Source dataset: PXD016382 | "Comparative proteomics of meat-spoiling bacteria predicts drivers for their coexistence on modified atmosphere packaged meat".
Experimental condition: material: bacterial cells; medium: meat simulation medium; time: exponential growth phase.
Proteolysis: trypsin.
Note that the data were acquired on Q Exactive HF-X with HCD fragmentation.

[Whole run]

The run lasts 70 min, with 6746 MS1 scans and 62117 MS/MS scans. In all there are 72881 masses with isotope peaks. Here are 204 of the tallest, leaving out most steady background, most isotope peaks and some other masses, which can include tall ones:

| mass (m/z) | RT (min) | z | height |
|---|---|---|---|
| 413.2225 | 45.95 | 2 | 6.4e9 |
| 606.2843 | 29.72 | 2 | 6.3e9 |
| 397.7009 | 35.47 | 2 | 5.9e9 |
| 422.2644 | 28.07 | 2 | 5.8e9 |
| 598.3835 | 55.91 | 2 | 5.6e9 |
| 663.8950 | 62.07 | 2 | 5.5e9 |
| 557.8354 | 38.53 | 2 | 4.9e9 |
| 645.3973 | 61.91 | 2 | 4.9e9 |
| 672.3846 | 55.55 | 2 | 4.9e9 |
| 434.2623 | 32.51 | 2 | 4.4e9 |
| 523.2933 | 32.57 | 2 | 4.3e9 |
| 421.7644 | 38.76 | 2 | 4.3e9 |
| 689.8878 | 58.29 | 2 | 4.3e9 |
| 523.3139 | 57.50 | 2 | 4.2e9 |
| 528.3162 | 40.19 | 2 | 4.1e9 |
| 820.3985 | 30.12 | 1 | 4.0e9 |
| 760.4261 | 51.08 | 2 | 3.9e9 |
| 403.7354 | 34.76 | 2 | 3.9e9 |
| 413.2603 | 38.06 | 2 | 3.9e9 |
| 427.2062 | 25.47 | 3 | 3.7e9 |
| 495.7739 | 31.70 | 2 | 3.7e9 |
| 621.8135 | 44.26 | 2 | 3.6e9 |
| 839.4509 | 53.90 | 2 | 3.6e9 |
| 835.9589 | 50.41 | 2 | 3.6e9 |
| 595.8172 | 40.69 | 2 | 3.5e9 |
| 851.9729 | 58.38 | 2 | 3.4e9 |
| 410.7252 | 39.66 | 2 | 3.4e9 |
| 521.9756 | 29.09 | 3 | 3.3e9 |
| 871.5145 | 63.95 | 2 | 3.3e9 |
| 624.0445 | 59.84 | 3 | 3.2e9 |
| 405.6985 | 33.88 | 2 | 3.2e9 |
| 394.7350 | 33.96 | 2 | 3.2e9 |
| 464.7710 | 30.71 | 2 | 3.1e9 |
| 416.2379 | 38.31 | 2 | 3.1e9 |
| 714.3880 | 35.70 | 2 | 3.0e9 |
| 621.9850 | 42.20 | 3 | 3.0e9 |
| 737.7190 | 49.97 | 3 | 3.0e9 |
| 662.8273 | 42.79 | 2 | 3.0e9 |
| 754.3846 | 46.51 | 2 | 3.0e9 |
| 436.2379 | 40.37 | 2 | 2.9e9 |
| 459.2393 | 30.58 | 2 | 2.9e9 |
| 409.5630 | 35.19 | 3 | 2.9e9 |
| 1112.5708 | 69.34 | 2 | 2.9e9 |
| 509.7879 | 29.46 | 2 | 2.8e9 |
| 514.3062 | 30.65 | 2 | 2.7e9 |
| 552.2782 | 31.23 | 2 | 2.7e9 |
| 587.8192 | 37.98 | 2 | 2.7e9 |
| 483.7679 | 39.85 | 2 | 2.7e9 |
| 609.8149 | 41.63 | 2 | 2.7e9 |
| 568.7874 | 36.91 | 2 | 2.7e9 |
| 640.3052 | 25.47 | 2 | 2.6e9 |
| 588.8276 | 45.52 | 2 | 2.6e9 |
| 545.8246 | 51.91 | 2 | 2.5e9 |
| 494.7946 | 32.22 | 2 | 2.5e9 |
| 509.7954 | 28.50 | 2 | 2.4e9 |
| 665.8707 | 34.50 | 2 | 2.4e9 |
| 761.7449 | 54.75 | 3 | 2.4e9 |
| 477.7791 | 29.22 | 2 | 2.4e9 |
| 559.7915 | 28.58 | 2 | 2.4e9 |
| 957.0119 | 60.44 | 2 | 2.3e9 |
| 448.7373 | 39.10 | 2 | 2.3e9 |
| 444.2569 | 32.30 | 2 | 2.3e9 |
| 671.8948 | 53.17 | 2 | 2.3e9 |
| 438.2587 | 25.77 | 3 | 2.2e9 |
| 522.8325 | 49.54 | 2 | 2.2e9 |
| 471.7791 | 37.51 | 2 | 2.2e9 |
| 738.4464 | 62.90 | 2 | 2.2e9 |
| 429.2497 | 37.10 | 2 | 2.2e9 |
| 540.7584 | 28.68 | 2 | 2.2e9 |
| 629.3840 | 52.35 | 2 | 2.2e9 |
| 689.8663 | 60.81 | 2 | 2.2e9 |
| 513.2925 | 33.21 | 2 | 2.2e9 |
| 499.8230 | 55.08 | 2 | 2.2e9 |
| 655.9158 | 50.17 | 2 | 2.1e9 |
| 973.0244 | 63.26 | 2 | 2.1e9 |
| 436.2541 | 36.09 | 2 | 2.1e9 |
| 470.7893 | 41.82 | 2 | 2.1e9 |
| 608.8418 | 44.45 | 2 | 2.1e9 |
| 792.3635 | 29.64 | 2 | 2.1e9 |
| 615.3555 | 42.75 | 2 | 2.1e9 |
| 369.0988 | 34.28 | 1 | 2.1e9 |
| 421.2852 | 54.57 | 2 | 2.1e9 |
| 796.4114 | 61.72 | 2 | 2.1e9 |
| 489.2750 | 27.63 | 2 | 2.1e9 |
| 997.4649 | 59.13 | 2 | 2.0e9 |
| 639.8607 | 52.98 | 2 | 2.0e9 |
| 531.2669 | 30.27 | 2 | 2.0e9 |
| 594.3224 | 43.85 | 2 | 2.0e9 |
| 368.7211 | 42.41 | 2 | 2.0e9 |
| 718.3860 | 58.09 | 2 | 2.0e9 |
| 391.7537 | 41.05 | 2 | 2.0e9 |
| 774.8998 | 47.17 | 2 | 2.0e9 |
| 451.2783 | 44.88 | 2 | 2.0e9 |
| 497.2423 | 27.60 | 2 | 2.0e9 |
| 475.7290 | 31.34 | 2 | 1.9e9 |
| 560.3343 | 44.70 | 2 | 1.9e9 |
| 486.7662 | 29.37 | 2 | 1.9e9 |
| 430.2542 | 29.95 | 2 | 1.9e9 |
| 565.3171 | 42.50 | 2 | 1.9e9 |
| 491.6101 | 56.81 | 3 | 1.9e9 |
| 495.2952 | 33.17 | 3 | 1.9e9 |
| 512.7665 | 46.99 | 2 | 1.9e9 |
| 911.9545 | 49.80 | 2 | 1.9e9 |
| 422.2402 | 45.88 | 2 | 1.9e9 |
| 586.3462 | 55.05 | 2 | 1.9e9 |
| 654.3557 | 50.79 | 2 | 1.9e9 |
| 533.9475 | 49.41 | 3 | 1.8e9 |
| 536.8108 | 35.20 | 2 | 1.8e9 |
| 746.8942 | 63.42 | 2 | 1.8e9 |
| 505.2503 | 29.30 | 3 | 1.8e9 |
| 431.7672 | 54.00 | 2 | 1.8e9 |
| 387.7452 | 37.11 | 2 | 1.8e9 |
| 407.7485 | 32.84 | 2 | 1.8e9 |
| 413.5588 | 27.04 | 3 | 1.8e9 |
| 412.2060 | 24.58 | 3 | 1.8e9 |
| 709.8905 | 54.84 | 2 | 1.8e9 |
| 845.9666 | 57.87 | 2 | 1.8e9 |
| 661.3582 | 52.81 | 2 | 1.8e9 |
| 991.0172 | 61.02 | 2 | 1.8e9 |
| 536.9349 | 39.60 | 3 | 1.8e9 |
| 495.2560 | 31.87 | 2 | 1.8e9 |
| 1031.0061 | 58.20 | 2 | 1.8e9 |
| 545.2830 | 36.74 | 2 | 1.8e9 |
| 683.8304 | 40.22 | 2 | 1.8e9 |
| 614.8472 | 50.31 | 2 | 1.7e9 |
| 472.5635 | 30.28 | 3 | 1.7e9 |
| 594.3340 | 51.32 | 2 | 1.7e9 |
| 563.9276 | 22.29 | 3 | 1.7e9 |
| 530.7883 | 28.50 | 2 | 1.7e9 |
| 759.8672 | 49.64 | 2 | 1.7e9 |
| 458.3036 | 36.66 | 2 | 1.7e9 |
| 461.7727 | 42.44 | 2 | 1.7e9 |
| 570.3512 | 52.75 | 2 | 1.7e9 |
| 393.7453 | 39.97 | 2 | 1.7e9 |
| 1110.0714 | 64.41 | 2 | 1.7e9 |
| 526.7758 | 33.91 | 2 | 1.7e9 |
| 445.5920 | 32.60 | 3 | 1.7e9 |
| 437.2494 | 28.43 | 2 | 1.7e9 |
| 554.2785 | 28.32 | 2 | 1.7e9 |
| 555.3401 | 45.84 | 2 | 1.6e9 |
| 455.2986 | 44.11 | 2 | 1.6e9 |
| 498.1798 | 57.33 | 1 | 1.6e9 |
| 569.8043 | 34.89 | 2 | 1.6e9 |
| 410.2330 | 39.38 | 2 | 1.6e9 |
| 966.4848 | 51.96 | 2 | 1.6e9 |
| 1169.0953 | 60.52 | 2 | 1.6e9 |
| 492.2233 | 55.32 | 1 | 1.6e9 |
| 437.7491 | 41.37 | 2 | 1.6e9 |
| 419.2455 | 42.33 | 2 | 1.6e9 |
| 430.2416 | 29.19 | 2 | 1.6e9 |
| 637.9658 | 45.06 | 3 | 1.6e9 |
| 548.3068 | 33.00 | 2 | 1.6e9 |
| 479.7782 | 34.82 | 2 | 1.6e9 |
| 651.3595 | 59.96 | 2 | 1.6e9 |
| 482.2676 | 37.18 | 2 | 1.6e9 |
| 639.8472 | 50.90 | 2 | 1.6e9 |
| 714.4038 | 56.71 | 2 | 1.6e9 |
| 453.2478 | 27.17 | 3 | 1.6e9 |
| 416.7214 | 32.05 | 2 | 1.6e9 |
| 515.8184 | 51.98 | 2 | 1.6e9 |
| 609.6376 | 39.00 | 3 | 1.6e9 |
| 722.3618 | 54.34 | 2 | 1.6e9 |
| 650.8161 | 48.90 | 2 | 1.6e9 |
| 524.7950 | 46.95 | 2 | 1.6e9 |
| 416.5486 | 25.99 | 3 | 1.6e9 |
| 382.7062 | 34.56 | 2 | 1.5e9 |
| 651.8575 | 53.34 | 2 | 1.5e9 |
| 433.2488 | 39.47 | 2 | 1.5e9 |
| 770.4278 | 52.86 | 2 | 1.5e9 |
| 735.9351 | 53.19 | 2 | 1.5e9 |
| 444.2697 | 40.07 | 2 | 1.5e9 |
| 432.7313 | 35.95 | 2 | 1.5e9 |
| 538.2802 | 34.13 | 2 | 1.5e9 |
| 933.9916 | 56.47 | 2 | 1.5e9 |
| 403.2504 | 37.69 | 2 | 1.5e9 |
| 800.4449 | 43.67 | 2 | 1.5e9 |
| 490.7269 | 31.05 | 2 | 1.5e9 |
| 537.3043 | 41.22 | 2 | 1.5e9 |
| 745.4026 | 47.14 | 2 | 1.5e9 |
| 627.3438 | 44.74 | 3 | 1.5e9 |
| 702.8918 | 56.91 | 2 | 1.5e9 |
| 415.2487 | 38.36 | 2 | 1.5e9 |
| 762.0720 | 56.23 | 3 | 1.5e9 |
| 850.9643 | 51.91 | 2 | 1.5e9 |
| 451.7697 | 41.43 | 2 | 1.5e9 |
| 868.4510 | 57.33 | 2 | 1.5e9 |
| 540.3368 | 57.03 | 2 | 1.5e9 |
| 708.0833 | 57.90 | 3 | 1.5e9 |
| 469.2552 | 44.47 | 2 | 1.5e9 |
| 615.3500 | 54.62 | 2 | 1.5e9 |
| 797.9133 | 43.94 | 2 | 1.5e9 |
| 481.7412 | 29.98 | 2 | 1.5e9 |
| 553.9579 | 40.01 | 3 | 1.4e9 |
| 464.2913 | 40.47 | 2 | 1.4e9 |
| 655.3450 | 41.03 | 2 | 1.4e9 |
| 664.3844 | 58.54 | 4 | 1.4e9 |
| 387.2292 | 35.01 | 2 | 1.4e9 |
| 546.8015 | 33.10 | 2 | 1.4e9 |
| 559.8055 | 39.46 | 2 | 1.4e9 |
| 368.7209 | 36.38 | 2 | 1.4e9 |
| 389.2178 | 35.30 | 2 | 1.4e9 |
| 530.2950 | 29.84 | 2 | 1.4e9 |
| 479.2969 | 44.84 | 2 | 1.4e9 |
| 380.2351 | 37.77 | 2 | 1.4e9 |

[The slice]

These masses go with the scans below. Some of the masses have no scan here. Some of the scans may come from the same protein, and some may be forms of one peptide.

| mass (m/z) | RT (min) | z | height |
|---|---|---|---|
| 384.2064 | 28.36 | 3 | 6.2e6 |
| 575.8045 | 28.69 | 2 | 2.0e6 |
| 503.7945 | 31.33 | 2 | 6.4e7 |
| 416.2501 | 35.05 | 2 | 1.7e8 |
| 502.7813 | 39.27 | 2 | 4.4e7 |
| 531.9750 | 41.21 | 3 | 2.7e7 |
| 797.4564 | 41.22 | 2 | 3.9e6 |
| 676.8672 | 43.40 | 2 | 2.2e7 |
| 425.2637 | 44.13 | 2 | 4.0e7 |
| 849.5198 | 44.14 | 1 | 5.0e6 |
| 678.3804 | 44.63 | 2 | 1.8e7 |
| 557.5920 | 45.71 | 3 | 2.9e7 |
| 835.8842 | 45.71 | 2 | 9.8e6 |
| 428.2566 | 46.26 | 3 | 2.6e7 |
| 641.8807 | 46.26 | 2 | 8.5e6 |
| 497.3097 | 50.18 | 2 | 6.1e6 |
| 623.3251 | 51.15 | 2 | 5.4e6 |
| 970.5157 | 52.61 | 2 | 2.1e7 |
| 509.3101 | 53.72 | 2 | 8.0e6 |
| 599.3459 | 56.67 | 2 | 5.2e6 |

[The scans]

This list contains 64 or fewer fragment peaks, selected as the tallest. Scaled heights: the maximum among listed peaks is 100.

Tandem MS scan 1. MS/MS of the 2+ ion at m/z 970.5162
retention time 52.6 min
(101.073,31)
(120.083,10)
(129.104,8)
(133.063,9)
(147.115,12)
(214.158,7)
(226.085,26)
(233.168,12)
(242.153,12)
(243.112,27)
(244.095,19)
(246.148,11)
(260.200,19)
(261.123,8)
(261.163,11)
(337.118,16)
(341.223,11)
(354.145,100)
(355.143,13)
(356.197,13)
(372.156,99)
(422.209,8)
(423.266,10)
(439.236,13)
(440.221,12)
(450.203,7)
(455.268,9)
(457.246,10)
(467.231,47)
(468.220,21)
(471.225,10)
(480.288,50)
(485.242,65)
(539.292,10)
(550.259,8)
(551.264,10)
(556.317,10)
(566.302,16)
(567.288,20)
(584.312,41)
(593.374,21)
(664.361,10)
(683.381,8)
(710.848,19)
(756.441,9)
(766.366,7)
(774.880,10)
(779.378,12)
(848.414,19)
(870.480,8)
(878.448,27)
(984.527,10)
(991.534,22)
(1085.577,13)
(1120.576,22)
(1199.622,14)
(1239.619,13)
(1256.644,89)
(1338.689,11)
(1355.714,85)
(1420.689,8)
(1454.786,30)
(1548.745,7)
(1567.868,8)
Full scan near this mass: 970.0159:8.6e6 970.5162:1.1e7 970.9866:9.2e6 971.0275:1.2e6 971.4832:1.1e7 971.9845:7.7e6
Proposed peptide: ENQLVVGNTNNYIGYLK as its M+1 isotope (confidence 99%)
From: ABC transporter permease (CKN69_11395, A0A2R8A0Z6)
Fragment matches:
- 354.145: b3-H2O
- 372.156: b3
- 1256.644: y11
- 1355.714: y12
- 485.242: b4
- 480.288: y4
- 467.231: b4-H2O
- 584.312: b5
- 101.073: Imm-Q
- 1454.786: y13
- 243.112: int. NQ
- 226.085: b2-H2O
- 593.374: y5
- 468.220: b4-NH3
- 567.288: b5-NH3
- 244.095: b2
- 260.200: y2
- 566.302: b5-H2O
- 1199.622: y10
- 1085.577: y9
- 356.197: int. NQL
- 1239.619: y11-NH3
- 242.153: int. QL
- 147.115: y1
- 341.223: int. QLV
- 1338.689: y12-NH3
- 457.246: a4
- 556.317: a5
- 984.527: y8
- 423.266: y3
- 455.268: int. NQLV
- 756.441: y6
- 683.381: b6
- 129.104: y1-H2O
- 870.480: y7
- 1567.868: y14
- 214.158: int. QL-CO

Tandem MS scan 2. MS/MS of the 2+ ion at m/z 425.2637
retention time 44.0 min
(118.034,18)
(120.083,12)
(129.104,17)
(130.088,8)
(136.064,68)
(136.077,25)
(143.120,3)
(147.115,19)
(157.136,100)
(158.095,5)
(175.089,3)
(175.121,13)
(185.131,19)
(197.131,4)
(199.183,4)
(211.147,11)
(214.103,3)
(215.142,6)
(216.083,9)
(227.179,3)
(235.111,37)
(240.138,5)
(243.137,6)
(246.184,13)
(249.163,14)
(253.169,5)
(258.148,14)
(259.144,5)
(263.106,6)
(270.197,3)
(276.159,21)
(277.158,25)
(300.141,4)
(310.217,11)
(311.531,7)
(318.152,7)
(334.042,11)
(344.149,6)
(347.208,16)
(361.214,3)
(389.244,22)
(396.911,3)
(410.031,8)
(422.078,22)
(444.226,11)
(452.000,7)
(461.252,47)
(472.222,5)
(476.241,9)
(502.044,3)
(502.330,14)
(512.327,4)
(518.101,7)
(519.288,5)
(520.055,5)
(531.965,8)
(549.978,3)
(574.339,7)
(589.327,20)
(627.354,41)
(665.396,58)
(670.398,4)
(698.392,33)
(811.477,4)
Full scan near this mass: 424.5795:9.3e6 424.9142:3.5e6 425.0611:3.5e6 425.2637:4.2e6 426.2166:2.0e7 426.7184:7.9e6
Proposed peptide: AIYLIEK (confidence 98%)
From: ABC transporter permease (CKN69_11395, A0A2R8A0Z6)
Fragment matches:
- 157.136: a2
- 665.396: y5
- 136.077: Imm-Y
- 389.244: y3
- 276.159: y2
- 185.131: b2
- 147.115: y1
- 129.104: y1-H2O
- 502.330: y4
- 258.148: y2-H2O
- 130.088: y1-NH3
- 519.288: int. YLIE
Likely co-fragmented peptide: LRIEDALNATR, charge 3, m/z 424.58; its peaks: y1 175.121, b2 270.197, y3 347.208, y4 461.252, b4 512.327, y5 574.339, b5 627.354, b6 698.392, b7 811.477

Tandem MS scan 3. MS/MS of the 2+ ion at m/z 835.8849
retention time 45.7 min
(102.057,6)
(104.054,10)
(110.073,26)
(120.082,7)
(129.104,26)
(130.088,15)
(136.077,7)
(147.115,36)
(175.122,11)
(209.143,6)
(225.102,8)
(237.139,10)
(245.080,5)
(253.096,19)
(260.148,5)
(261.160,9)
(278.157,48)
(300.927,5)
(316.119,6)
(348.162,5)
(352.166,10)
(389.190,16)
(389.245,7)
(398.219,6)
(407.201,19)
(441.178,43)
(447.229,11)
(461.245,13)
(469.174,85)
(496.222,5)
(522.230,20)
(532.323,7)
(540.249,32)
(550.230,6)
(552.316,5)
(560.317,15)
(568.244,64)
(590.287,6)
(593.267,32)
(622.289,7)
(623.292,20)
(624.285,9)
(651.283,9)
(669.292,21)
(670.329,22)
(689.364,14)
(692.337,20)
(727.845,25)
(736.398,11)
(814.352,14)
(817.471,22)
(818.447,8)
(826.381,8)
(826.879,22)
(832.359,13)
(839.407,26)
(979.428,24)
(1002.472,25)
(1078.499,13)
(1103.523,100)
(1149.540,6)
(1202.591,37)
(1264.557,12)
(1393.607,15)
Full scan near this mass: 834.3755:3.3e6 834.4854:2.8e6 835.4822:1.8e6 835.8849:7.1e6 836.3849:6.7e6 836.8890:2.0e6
Proposed peptide: TDDHVTYFVADEMK (confidence 99%)
From: ABC transporter permease (CKN69_11395, A0A2R8A0Z6)
Fragment matches:
- 1103.523: y9
- 469.174: b4
- 568.244: b5
- 278.157: y2
- 441.178: a4
- 1202.591: y10
- 147.115: y1
- 540.249: a5
- 593.267: y5
- 110.073: Imm-H
- 129.104: y1-H2O
- 839.407: y7
- 727.845: y12^2
- 1002.472: y8
- 979.428: b8
- 826.879: parent-H2O^2
- 670.329: y11^2
- 669.292: b6
- 522.230: y4
- 692.337: y6
- 407.201: y3
- 253.096: int. DH
- 389.190: y3-H2O
- 1393.607: b12
- 130.088: y1-NH3
- 814.352: b7-H2O
- 1078.499: b9
- 832.359: b7
- 1264.557: b11
- 237.139: int. HV
- 104.054: Imm-M
- 352.166: int. DHV
- 651.283: b6-H2O
- 225.102: int. DH-CO
- 120.082: Imm-F
- 136.077: Imm-Y
- 550.230: b5-H2O
- 316.119: int. ADE
- 1149.540: b10
- 102.057: Imm-E
- 209.143: int. HV-CO
- 245.080: int. DE
- 260.148: y2-H2O

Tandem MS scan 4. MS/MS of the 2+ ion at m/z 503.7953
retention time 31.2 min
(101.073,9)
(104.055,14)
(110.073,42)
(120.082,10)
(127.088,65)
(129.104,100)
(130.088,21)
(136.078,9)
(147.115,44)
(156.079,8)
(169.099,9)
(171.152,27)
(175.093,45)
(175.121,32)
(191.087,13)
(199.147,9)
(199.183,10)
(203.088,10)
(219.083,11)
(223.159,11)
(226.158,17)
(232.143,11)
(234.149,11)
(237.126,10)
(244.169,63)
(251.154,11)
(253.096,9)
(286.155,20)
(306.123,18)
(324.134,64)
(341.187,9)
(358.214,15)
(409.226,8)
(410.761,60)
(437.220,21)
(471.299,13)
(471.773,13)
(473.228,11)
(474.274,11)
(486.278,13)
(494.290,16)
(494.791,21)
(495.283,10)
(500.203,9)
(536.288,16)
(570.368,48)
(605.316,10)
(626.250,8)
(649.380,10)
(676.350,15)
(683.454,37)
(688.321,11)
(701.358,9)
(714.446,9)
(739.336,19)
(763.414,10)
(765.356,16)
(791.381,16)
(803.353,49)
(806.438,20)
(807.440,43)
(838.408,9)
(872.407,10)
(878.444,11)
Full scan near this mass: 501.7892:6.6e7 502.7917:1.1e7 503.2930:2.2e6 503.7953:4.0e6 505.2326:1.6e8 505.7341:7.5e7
Proposed peptide: ADHIVLNPK (confidence 99%)
From: ABC transporter permease (CKN69_11395, A0A2R8A0Z6)
Fragment matches:
- 129.104: y1-H2O
- 324.134: b3
- 244.169: y2
- 410.761: y7^2
- 570.368: y5
- 147.115: y1
- 110.073: Imm-H
- 683.454: y6
- 130.088: y1-NH3
- 437.220: b4
- 494.791: parent-H2O^2
- 306.123: b3-H2O
- 226.158: y2-H2O
- 536.288: b5
- 358.214: y3
- 471.299: y4
- 495.283: parent-NH3^2
- 649.380: b6
- 763.414: b7
- 341.187: y3-NH3
- 409.226: a4

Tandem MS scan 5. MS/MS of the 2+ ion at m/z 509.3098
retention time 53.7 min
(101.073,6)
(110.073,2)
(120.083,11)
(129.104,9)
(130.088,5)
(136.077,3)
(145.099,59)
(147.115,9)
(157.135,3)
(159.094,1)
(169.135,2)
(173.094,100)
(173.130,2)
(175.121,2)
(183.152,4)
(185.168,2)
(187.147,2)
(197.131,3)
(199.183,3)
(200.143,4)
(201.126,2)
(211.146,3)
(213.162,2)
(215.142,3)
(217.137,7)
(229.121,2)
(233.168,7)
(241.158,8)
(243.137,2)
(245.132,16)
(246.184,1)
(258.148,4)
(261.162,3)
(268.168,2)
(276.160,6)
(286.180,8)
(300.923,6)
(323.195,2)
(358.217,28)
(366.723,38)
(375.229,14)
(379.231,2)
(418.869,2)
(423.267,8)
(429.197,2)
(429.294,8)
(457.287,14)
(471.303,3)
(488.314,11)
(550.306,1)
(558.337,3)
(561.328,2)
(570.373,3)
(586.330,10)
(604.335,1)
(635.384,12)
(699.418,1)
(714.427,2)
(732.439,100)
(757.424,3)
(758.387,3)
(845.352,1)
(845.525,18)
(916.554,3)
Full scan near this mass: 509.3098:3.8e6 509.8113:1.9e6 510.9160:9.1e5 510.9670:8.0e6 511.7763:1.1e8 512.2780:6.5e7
Proposed peptide: TALPFLVEK (confidence 99%)
From: ABC transporter permease (CKN69_11395, A0A2R8A0Z6)
Fragment matches:
- 732.439: y6
- 173.094: b2
- 145.099: a2
- 366.723: y6^2
- 358.217: int. LPF
- 845.525: y7
- 245.132: int. PF
- 457.287: int. PFLV
- 375.229: y3
- 635.384: y5
- 488.314: y4
- 120.083: Imm-F
- 586.330: int. PFLVE
- 147.115: y1
- 129.104: y1-H2O
- 286.180: b3
- 423.267: y7^2
- 217.137: int. PF-CO
- 233.168: int. FL-CO
- 276.160: y2
- 130.088: y1-NH3
- 258.148: y2-H2O
- 183.152: int. LP-CO
- 916.554: y8
- 471.303: int. LPFL
- 211.146: int. LP
- 261.162: int. FL
- 268.168: b3-H2O
- 213.162: int. LV
- 714.427: y6-H2O
- 185.168: int. LV-CO
- 229.121: int. VE
- 201.126: int. VE-CO

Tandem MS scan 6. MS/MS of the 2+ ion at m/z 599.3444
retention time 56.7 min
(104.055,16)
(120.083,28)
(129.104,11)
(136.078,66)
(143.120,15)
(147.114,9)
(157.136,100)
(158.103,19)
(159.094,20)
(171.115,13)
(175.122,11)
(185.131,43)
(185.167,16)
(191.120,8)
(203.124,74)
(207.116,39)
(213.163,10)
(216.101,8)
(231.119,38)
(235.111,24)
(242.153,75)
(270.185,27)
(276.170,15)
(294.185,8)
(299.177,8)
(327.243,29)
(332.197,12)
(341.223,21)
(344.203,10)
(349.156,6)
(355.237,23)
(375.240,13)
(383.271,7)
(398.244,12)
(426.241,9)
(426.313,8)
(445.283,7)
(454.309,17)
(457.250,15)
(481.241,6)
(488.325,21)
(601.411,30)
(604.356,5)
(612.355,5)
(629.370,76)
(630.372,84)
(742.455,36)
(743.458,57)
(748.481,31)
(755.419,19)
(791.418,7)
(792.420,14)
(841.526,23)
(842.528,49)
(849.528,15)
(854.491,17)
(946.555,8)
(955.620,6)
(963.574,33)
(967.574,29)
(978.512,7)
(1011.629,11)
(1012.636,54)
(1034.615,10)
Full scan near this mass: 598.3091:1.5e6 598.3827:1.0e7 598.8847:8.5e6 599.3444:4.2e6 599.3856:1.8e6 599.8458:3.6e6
Proposed peptide: YANTFLLSLR (confidence 99%)
From: ABC transporter permease (CKN69_11395, A0A2R8A0Z6)
Fragment matches:
- 136.078: Imm-Y
- 207.116: a2
- 963.574: y8
- 748.481: y6
- 601.411: y5
- 120.083: Imm-F
- 235.111: b2
- 488.325: y4
- 849.528: y7
- 375.240: y3
- 175.122: y1
- 1034.615: y9
- 946.555: y8-NH3
- 349.156: b3

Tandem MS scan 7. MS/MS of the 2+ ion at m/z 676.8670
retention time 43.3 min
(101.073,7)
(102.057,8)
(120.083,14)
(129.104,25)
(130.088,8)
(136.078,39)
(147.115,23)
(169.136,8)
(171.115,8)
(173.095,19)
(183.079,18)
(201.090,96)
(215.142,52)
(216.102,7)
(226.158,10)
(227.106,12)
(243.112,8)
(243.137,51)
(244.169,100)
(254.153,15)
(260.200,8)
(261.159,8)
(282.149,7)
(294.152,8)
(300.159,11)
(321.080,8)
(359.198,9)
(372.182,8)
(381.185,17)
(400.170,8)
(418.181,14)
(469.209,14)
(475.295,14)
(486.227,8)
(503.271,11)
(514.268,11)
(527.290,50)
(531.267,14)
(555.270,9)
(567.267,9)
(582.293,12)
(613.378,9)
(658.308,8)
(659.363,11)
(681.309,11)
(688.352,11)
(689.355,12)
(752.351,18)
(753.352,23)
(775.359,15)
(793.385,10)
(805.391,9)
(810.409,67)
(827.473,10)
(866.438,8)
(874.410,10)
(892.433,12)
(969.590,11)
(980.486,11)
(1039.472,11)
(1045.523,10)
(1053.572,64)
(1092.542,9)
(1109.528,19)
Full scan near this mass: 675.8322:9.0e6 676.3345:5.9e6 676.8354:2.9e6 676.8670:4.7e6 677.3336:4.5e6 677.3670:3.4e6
Proposed peptide: EAVPENQLLDPK (confidence 99%)
From: ABC transporter permease (CKN69_11395, A0A2R8A0Z6)
Fragment matches:
- 244.169: y2
- 201.090: b2
- 1053.572: y9
- 527.290: y9^2
- 129.104: y1-H2O
- 147.115: y1
- 173.095: a2
- 183.079: b2-H2O
- 469.209: int. PENQ
- 582.293: int. PENQL
- 300.159: b3
- 226.158: y2-H2O
- 827.473: y7
- 1092.542: b10-NH3
- 359.198: y3
- 102.057: a1
- 130.088: y1-NH3
- 282.149: b3-H2O
- 101.073: Imm-Q

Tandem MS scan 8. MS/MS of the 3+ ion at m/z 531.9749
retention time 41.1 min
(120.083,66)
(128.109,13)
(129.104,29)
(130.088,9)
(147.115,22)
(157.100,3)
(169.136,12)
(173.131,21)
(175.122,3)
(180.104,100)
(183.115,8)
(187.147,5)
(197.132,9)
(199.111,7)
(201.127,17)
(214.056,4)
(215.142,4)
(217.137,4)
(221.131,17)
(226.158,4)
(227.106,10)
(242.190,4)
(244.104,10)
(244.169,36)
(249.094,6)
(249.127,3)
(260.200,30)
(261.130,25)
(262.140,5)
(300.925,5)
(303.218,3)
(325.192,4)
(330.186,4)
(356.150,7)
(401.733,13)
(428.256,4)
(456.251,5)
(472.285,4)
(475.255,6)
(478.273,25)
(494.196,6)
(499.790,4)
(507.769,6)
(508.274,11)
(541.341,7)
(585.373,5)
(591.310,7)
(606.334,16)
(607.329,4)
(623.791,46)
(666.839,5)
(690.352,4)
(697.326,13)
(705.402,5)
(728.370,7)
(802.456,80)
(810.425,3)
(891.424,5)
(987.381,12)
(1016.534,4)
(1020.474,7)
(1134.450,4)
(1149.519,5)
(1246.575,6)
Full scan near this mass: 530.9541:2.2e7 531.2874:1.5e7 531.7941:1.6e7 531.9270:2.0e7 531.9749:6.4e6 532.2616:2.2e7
Against scan 7, this peptide measures about 241.18 Da heavier. Shared peaks include scan 7's y1 and y2. Shifted by that mass: that scan's b3 to 541.341 (b5 here).
Proposed peptide: IKEAVPENQLLDPK (confidence 85%); or other (confidence 15%)
From: ABC transporter permease (CKN69_11395, A0A2R8A0Z6)
Fragment matches:
- 180.104: y3^2
- 244.169: y2
- 129.104: y1-H2O
- 147.115: y1
- 130.088: y1-NH3
- 541.341: b5
- 585.373: y5
- 242.190: b2
- 472.285: y4
- 226.158: y2-H2O
Likely co-fragmented peptide: VTFPEEYHSEDLK, charge 3, m/z 531.93; its peaks: b2 201.127, y2 260.200, y5 591.310, y6 728.370, y8 1020.474, y9 1149.519, y10 1246.575

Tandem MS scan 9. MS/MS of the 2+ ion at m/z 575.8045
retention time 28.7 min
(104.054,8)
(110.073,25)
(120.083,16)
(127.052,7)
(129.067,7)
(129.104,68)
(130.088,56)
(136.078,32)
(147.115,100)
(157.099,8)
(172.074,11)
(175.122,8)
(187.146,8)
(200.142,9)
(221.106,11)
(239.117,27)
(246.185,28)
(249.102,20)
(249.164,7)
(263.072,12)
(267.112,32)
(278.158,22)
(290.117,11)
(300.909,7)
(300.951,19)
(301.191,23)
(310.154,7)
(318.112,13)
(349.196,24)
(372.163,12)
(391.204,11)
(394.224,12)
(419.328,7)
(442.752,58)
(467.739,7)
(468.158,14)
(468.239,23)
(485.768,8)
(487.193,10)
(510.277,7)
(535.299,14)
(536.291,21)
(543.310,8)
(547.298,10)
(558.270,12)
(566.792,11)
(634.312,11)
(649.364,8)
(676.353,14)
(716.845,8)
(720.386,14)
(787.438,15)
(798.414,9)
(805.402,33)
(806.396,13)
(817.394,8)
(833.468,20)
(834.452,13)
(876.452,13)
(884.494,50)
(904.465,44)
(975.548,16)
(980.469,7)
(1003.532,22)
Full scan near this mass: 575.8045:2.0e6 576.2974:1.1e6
Proposed peptide: EHPPLVSESR (confidence 90%)
From: ABC transporter permease (CKN69_11395, A0A2R8A0Z6)
Fragment matches:
- 442.752: y8^2
- 884.494: y8
- 267.112: b2
- 239.117: a2
- 110.073: Imm-H
- 249.102: b2-H2O
- 787.438: y7
- 394.224: y7^2
- 566.792: parent-H2O^2
- 175.122: y1

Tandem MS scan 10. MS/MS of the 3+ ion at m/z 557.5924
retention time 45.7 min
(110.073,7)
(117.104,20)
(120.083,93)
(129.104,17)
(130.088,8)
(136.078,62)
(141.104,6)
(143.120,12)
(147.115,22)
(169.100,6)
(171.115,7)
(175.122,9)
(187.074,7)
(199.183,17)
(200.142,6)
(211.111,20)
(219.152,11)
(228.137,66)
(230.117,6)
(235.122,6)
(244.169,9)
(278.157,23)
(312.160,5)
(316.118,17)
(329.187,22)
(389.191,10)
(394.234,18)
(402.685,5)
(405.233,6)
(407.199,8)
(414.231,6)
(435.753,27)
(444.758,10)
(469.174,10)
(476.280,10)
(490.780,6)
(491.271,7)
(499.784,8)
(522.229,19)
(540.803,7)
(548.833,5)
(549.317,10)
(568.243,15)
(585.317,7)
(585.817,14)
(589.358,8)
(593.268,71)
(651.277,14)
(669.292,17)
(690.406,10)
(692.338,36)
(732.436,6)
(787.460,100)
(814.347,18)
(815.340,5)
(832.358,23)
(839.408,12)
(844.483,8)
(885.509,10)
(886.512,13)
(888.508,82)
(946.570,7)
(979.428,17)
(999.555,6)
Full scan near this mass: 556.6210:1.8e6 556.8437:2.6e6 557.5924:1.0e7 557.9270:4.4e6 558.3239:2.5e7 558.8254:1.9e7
Same neutral mass as scan 3, at another charge and at about the same time. The peaks in common include scan 3's b8, y1, y2, y3, y4, y5, y6 and y7.
Proposed peptide: TDDHVTYFVADEMK (confidence 99%)
From: ABC transporter permease (CKN69_11395, A0A2R8A0Z6)
Fragment matches:
- 120.083: Imm-F
- 593.268: y5
- 136.078: Imm-Y
- 692.338: y6
- 278.157: y2
- 832.358: b7
- 147.115: y1
- 522.229: y4
- 814.347: b7-H2O
- 669.292: b6
- 979.428: b8
- 316.118: int. ADE
- 129.104: y1-H2O
- 568.243: b5
- 651.277: b6-H2O
- 143.120: int. VA-CO
- 839.408: y7
- 469.174: b4
- 389.191: y3-H2O
- 407.199: y3
- 130.088: y1-NH3
- 171.115: int. VA
- 110.073: Imm-H
- 187.074: int. AD

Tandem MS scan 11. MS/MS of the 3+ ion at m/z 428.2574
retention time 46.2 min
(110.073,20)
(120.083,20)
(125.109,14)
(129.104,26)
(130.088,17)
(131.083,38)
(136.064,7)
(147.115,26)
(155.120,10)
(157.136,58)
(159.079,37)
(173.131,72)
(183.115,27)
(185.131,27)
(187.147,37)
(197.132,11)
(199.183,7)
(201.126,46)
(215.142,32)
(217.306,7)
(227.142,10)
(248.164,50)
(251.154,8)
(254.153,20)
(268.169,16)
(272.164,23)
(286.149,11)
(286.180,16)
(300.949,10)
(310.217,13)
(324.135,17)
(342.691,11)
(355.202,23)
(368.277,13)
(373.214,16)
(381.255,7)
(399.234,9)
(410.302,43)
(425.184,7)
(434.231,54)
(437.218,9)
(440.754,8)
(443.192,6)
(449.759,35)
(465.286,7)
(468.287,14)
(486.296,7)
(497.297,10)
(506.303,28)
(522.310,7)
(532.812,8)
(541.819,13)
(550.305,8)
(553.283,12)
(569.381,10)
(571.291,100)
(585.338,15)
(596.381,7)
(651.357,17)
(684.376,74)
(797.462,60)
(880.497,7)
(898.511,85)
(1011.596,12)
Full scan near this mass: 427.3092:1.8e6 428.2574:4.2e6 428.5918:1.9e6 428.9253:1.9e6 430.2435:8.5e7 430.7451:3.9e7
Proposed peptide: LSALTLIHGETK (confidence 99%)
From: ABC transporter permease (CKN69_11395, A0A2R8A0Z6)
Fragment matches:
- 571.291: y5
- 898.511: y8
- 684.376: y6
- 173.131: a2
- 797.462: y7
- 157.136: int. AL-CO
- 434.231: y4
- 248.164: y2
- 201.126: b2
- 131.083: int. SA-CO
- 159.079: int. SA
- 187.147: int. LT-CO
- 449.759: y8^2
- 215.142: int. LT
- 506.303: y9^2
- 185.131: int. AL
- 183.115: b2-H2O
- 147.115: y1
- 129.104: y1-H2O
- 272.164: b3
- 254.153: b3-H2O
- 110.073: Imm-H
- 130.088: y1-NH3
- 324.135: int. HGE
- 268.169: int. ALT-H2O
- 286.180: int. ALT
- 373.214: int. SALT
- 585.338: y11^2
- 468.287: b5-H2O
- 541.819: y10^2
- 553.283: y5-H2O
- 1011.596: y9
- 197.132: int. LT-H2O
- 286.149: y5^2
- 342.691: y6^2
- 497.297: y9-H2O^2
- 437.218: int. IHGE
- 399.234: y7^2
- 251.154: int. IH
- 440.754: y8-H2O^2
- 532.812: y10-H2O^2
- 880.497: y8-H2O
- 486.296: b5
- 425.184: int. HGET
- 465.286: int. TLIH

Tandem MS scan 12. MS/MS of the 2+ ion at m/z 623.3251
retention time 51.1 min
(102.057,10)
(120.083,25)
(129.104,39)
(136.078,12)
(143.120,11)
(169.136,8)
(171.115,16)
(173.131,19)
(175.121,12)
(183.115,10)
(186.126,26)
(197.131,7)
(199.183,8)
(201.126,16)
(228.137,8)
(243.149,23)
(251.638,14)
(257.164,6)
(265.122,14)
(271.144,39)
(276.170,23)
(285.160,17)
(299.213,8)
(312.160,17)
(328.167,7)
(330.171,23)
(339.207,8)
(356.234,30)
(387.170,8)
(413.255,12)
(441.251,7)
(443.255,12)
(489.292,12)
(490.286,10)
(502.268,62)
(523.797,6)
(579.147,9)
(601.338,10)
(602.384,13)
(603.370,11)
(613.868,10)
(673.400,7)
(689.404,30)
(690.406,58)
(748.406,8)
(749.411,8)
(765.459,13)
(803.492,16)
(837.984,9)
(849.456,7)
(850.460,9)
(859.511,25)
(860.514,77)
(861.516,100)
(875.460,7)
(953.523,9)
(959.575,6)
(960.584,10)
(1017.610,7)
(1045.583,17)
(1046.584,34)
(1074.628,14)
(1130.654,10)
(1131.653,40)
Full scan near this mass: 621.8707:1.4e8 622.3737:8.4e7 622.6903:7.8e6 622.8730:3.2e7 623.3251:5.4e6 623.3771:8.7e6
Proposed peptide: EYGMYLTLGAK (confidence 90%)
From: ABC transporter permease (CKN69_11395, A0A2R8A0Z6)
Fragment matches:
- 201.126: y2-NH3
- 265.122: a2
- 765.459: y7
- 602.384: y6
- 136.078: Imm-Y
- 102.057: a1
- 953.523: y9

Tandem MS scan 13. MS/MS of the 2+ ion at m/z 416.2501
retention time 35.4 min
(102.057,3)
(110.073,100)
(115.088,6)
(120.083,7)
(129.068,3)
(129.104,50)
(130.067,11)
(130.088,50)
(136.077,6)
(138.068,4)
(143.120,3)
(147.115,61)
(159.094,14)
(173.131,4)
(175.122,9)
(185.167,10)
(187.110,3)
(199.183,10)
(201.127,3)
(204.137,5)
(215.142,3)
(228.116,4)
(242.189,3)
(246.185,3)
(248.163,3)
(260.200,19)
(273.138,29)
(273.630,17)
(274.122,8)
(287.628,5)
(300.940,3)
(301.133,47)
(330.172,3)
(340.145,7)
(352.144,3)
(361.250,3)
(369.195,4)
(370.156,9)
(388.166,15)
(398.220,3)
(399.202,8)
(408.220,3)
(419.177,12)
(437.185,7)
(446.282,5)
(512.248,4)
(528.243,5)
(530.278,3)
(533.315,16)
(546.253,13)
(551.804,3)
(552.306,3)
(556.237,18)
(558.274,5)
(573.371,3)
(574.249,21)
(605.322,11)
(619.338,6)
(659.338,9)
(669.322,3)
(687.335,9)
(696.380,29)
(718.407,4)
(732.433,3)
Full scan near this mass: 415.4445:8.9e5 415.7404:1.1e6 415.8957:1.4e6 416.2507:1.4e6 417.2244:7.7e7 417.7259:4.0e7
Proposed peptide: IESLEIK (confidence 35%); or other (confidence 65%)
Fragment matches:
- 147.115: y1
- 130.088: y1-NH3
- 260.200: y2
- 718.407: y6
- 330.172: b3
- 215.142: a2

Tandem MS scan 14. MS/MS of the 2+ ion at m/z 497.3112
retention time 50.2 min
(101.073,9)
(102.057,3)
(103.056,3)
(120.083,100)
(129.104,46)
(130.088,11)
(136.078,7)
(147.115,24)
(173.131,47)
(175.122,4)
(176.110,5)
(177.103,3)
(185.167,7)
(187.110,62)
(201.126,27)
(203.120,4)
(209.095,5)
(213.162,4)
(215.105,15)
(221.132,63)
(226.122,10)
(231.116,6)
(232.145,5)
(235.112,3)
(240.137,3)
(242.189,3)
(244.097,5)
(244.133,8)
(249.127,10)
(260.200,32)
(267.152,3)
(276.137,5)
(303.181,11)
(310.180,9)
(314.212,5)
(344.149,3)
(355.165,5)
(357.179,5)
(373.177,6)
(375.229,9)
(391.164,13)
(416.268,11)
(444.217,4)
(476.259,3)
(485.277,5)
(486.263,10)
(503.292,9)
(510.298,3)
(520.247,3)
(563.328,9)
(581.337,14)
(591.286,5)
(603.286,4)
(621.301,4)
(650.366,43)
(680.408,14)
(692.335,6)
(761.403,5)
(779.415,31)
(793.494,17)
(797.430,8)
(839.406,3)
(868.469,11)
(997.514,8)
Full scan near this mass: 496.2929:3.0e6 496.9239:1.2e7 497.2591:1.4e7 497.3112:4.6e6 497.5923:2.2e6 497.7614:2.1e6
Proposed peptide: SLLVASIYK (confidence 99%)
From: ABC transporter permease (CKN69_11395, A0A2R8A0Z6)
Fragment matches:
- 173.131: a2
- 129.104: y1-H2O
- 201.126: b2
- 147.115: y1
- 793.494: y7
- 680.408: y6
- 581.337: y5
- 130.088: y1-NH3
- 563.328: y5-H2O
- 310.180: y2
- 136.078: Imm-Y
- 314.212: b3
- 510.298: y4

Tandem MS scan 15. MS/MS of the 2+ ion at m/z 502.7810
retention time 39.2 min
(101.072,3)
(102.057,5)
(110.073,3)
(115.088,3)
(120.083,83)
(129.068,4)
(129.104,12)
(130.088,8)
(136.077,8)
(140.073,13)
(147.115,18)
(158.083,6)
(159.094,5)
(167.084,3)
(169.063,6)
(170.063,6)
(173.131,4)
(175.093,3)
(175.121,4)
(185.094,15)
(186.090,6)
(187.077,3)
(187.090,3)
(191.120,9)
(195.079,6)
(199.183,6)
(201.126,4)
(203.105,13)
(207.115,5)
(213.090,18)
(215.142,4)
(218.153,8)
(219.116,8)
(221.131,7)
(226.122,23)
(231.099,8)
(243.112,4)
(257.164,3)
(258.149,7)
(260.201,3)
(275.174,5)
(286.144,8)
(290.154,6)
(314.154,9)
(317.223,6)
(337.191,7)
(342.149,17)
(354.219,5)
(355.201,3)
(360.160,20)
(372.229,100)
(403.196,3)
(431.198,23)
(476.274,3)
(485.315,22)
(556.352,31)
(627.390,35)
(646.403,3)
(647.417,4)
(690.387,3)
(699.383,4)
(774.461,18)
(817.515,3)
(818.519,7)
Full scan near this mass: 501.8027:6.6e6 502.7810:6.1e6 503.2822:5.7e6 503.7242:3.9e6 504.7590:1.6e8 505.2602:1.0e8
Proposed peptide: ETFAALPQK (confidence 99%)
From: ABC transporter permease (CKN69_11395, A0A2R8A0Z6)
Fragment matches:
- 372.229: y3
- 120.083: Imm-F
- 627.390: y6
- 556.352: y5
- 431.198: b4-H2O
- 226.122: int. PQ
- 485.315: y4
- 360.160: b3-H2O
- 213.090: b2-H2O
- 774.461: y7
- 147.115: y1
- 203.105: a2
- 129.104: y1-H2O
- 191.120: int. FA-CO
- 231.099: b2
- 219.116: int. FA
- 130.088: y1-NH3
- 258.149: y2-NH3
- 290.154: int. FAA
- 275.174: y2
- 102.057: a1
- 354.219: y3-H2O
- 101.072: Imm-Q
- 355.201: y3-NH3
- 257.164: y2-H2O

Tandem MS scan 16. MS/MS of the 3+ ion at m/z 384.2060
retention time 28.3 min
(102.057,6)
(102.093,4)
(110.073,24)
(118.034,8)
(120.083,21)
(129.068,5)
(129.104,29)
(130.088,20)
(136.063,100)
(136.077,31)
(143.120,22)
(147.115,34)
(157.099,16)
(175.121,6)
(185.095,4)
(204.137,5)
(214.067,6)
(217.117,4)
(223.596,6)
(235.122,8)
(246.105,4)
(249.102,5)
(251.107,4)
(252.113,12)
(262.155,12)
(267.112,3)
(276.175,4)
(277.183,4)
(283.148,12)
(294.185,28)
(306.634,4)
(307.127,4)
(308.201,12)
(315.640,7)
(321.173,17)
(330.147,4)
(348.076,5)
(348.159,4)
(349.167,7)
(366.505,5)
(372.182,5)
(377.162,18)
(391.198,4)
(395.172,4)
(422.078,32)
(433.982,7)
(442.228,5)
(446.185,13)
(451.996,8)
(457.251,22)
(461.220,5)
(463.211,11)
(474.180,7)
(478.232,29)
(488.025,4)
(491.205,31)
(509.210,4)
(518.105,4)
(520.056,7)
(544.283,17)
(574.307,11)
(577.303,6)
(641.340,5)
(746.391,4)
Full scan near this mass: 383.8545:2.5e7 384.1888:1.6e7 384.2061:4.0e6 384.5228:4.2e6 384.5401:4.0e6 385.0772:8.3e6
Proposed peptide: EHPPLVSESR (confidence 90%)
From: ABC transporter permease (CKN69_11395, A0A2R8A0Z6)
Fragment matches:
- 478.232: y4
- 110.073: Imm-H
- 262.155: y2
- 574.307: b5
- 102.057: a1
- 175.121: y1
- 577.303: y5
- 461.220: b4
- 249.102: b2-H2O
- 391.198: y3
- 267.112: b2

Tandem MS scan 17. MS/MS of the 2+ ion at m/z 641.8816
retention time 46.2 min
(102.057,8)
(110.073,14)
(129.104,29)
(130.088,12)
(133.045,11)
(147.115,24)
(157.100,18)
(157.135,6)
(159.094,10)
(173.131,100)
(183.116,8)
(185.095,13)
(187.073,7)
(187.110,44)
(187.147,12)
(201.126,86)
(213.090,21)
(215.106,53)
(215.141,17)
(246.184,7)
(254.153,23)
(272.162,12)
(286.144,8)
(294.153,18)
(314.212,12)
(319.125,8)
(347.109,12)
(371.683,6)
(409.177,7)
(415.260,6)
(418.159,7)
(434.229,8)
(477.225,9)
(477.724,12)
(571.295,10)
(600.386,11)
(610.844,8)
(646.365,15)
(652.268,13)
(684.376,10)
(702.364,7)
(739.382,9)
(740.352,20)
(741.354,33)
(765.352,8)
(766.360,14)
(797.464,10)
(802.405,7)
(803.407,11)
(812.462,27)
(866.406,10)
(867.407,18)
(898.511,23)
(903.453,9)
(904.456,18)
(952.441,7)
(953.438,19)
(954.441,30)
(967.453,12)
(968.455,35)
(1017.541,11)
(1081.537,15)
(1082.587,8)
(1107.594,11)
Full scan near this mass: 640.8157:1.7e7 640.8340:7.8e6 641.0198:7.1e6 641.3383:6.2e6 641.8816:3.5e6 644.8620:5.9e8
Same neutral mass as scan 11, in a different charge state and at about the same time. Shared peaks include that scan's b2, b3, y1, y4, y5, y6, y7 and y8.
Proposed peptide: LSALTLIHGETK (confidence 99%)
From: ABC transporter permease (CKN69_11395, A0A2R8A0Z6)
Fragment matches:
- 173.131: a2
- 201.126: b2
- 129.104: y1-H2O
- 147.115: y1
- 254.153: b3-H2O
- 898.511: y8
- 110.073: Imm-H
- 130.088: y1-NH3
- 272.162: b3
- 684.376: y6
- 571.295: y5
- 797.464: y7
- 102.057: Imm-E
- 434.229: y4
- 183.116: b2-H2O
Likely co-fragmented peptide: SLLTTLNEDM[+15.9949]K, charge 2, m/z 640.83; its peaks: y2 294.153, b3 314.212, b4 415.260, y5 652.268, y6 765.352, y7 866.406, y8 967.453

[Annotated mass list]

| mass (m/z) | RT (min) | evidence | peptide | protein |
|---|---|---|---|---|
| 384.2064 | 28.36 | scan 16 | EHPPLVSESR | ABC transporter permease (A0A2R8A0Z6) |
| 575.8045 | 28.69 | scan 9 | EHPPLVSESR | ABC transporter permease (A0A2R8A0Z6) |
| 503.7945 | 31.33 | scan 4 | ADHIVLNPK | ABC transporter permease (A0A2R8A0Z6) |
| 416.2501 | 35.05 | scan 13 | IESLEIK (only a guess) | - |
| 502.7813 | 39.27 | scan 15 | ETFAALPQK | ABC transporter permease (A0A2R8A0Z6) |
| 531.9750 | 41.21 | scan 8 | IKEAVPENQLLDPK | ABC transporter permease (A0A2R8A0Z6) |
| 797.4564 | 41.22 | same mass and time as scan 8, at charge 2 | IKEAVPENQLLDPK | ABC transporter permease (A0A2R8A0Z6) |
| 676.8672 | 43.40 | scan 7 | EAVPENQLLDPK | ABC transporter permease (A0A2R8A0Z6) |
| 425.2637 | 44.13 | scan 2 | AIYLIEK | ABC transporter permease (A0A2R8A0Z6) |
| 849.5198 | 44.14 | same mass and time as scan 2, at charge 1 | AIYLIEK | ABC transporter permease (A0A2R8A0Z6) |
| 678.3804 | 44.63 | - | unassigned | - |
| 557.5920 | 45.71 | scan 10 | TDDHVTYFVADEMK | ABC transporter permease (A0A2R8A0Z6) |
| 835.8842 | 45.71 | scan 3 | TDDHVTYFVADEMK | ABC transporter permease (A0A2R8A0Z6) |
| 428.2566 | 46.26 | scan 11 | LSALTLIHGETK | ABC transporter permease (A0A2R8A0Z6) |
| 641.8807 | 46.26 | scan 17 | LSALTLIHGETK | ABC transporter permease (A0A2R8A0Z6) |
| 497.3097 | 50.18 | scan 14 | SLLVASIYK | ABC transporter permease (A0A2R8A0Z6) |
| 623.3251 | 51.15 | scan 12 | EYGMYLTLGAK | ABC transporter permease (A0A2R8A0Z6) |
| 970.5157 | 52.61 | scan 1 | ENQLVVGNTNNYIGYLK as its M+1 isotope | ABC transporter permease (A0A2R8A0Z6) |
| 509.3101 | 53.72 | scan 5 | TALPFLVEK | ABC transporter permease (A0A2R8A0Z6) |
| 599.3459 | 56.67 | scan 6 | YANTFLLSLR | ABC transporter permease (A0A2R8A0Z6) |

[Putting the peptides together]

- Scans 1, 2, 3, 4, 5, 6, 7, 8, 9, 10, 11, 12, 14, 15, 16 and 17: 13 peptides of ABC transporter permease (CKN69_11395, A0A2R8A0Z6). These scans cover residues 74-83, 86-96, 178-198, 246-254, 349-372, 386-399, 434-459, 463-469 and 540-548 of its 616 residues.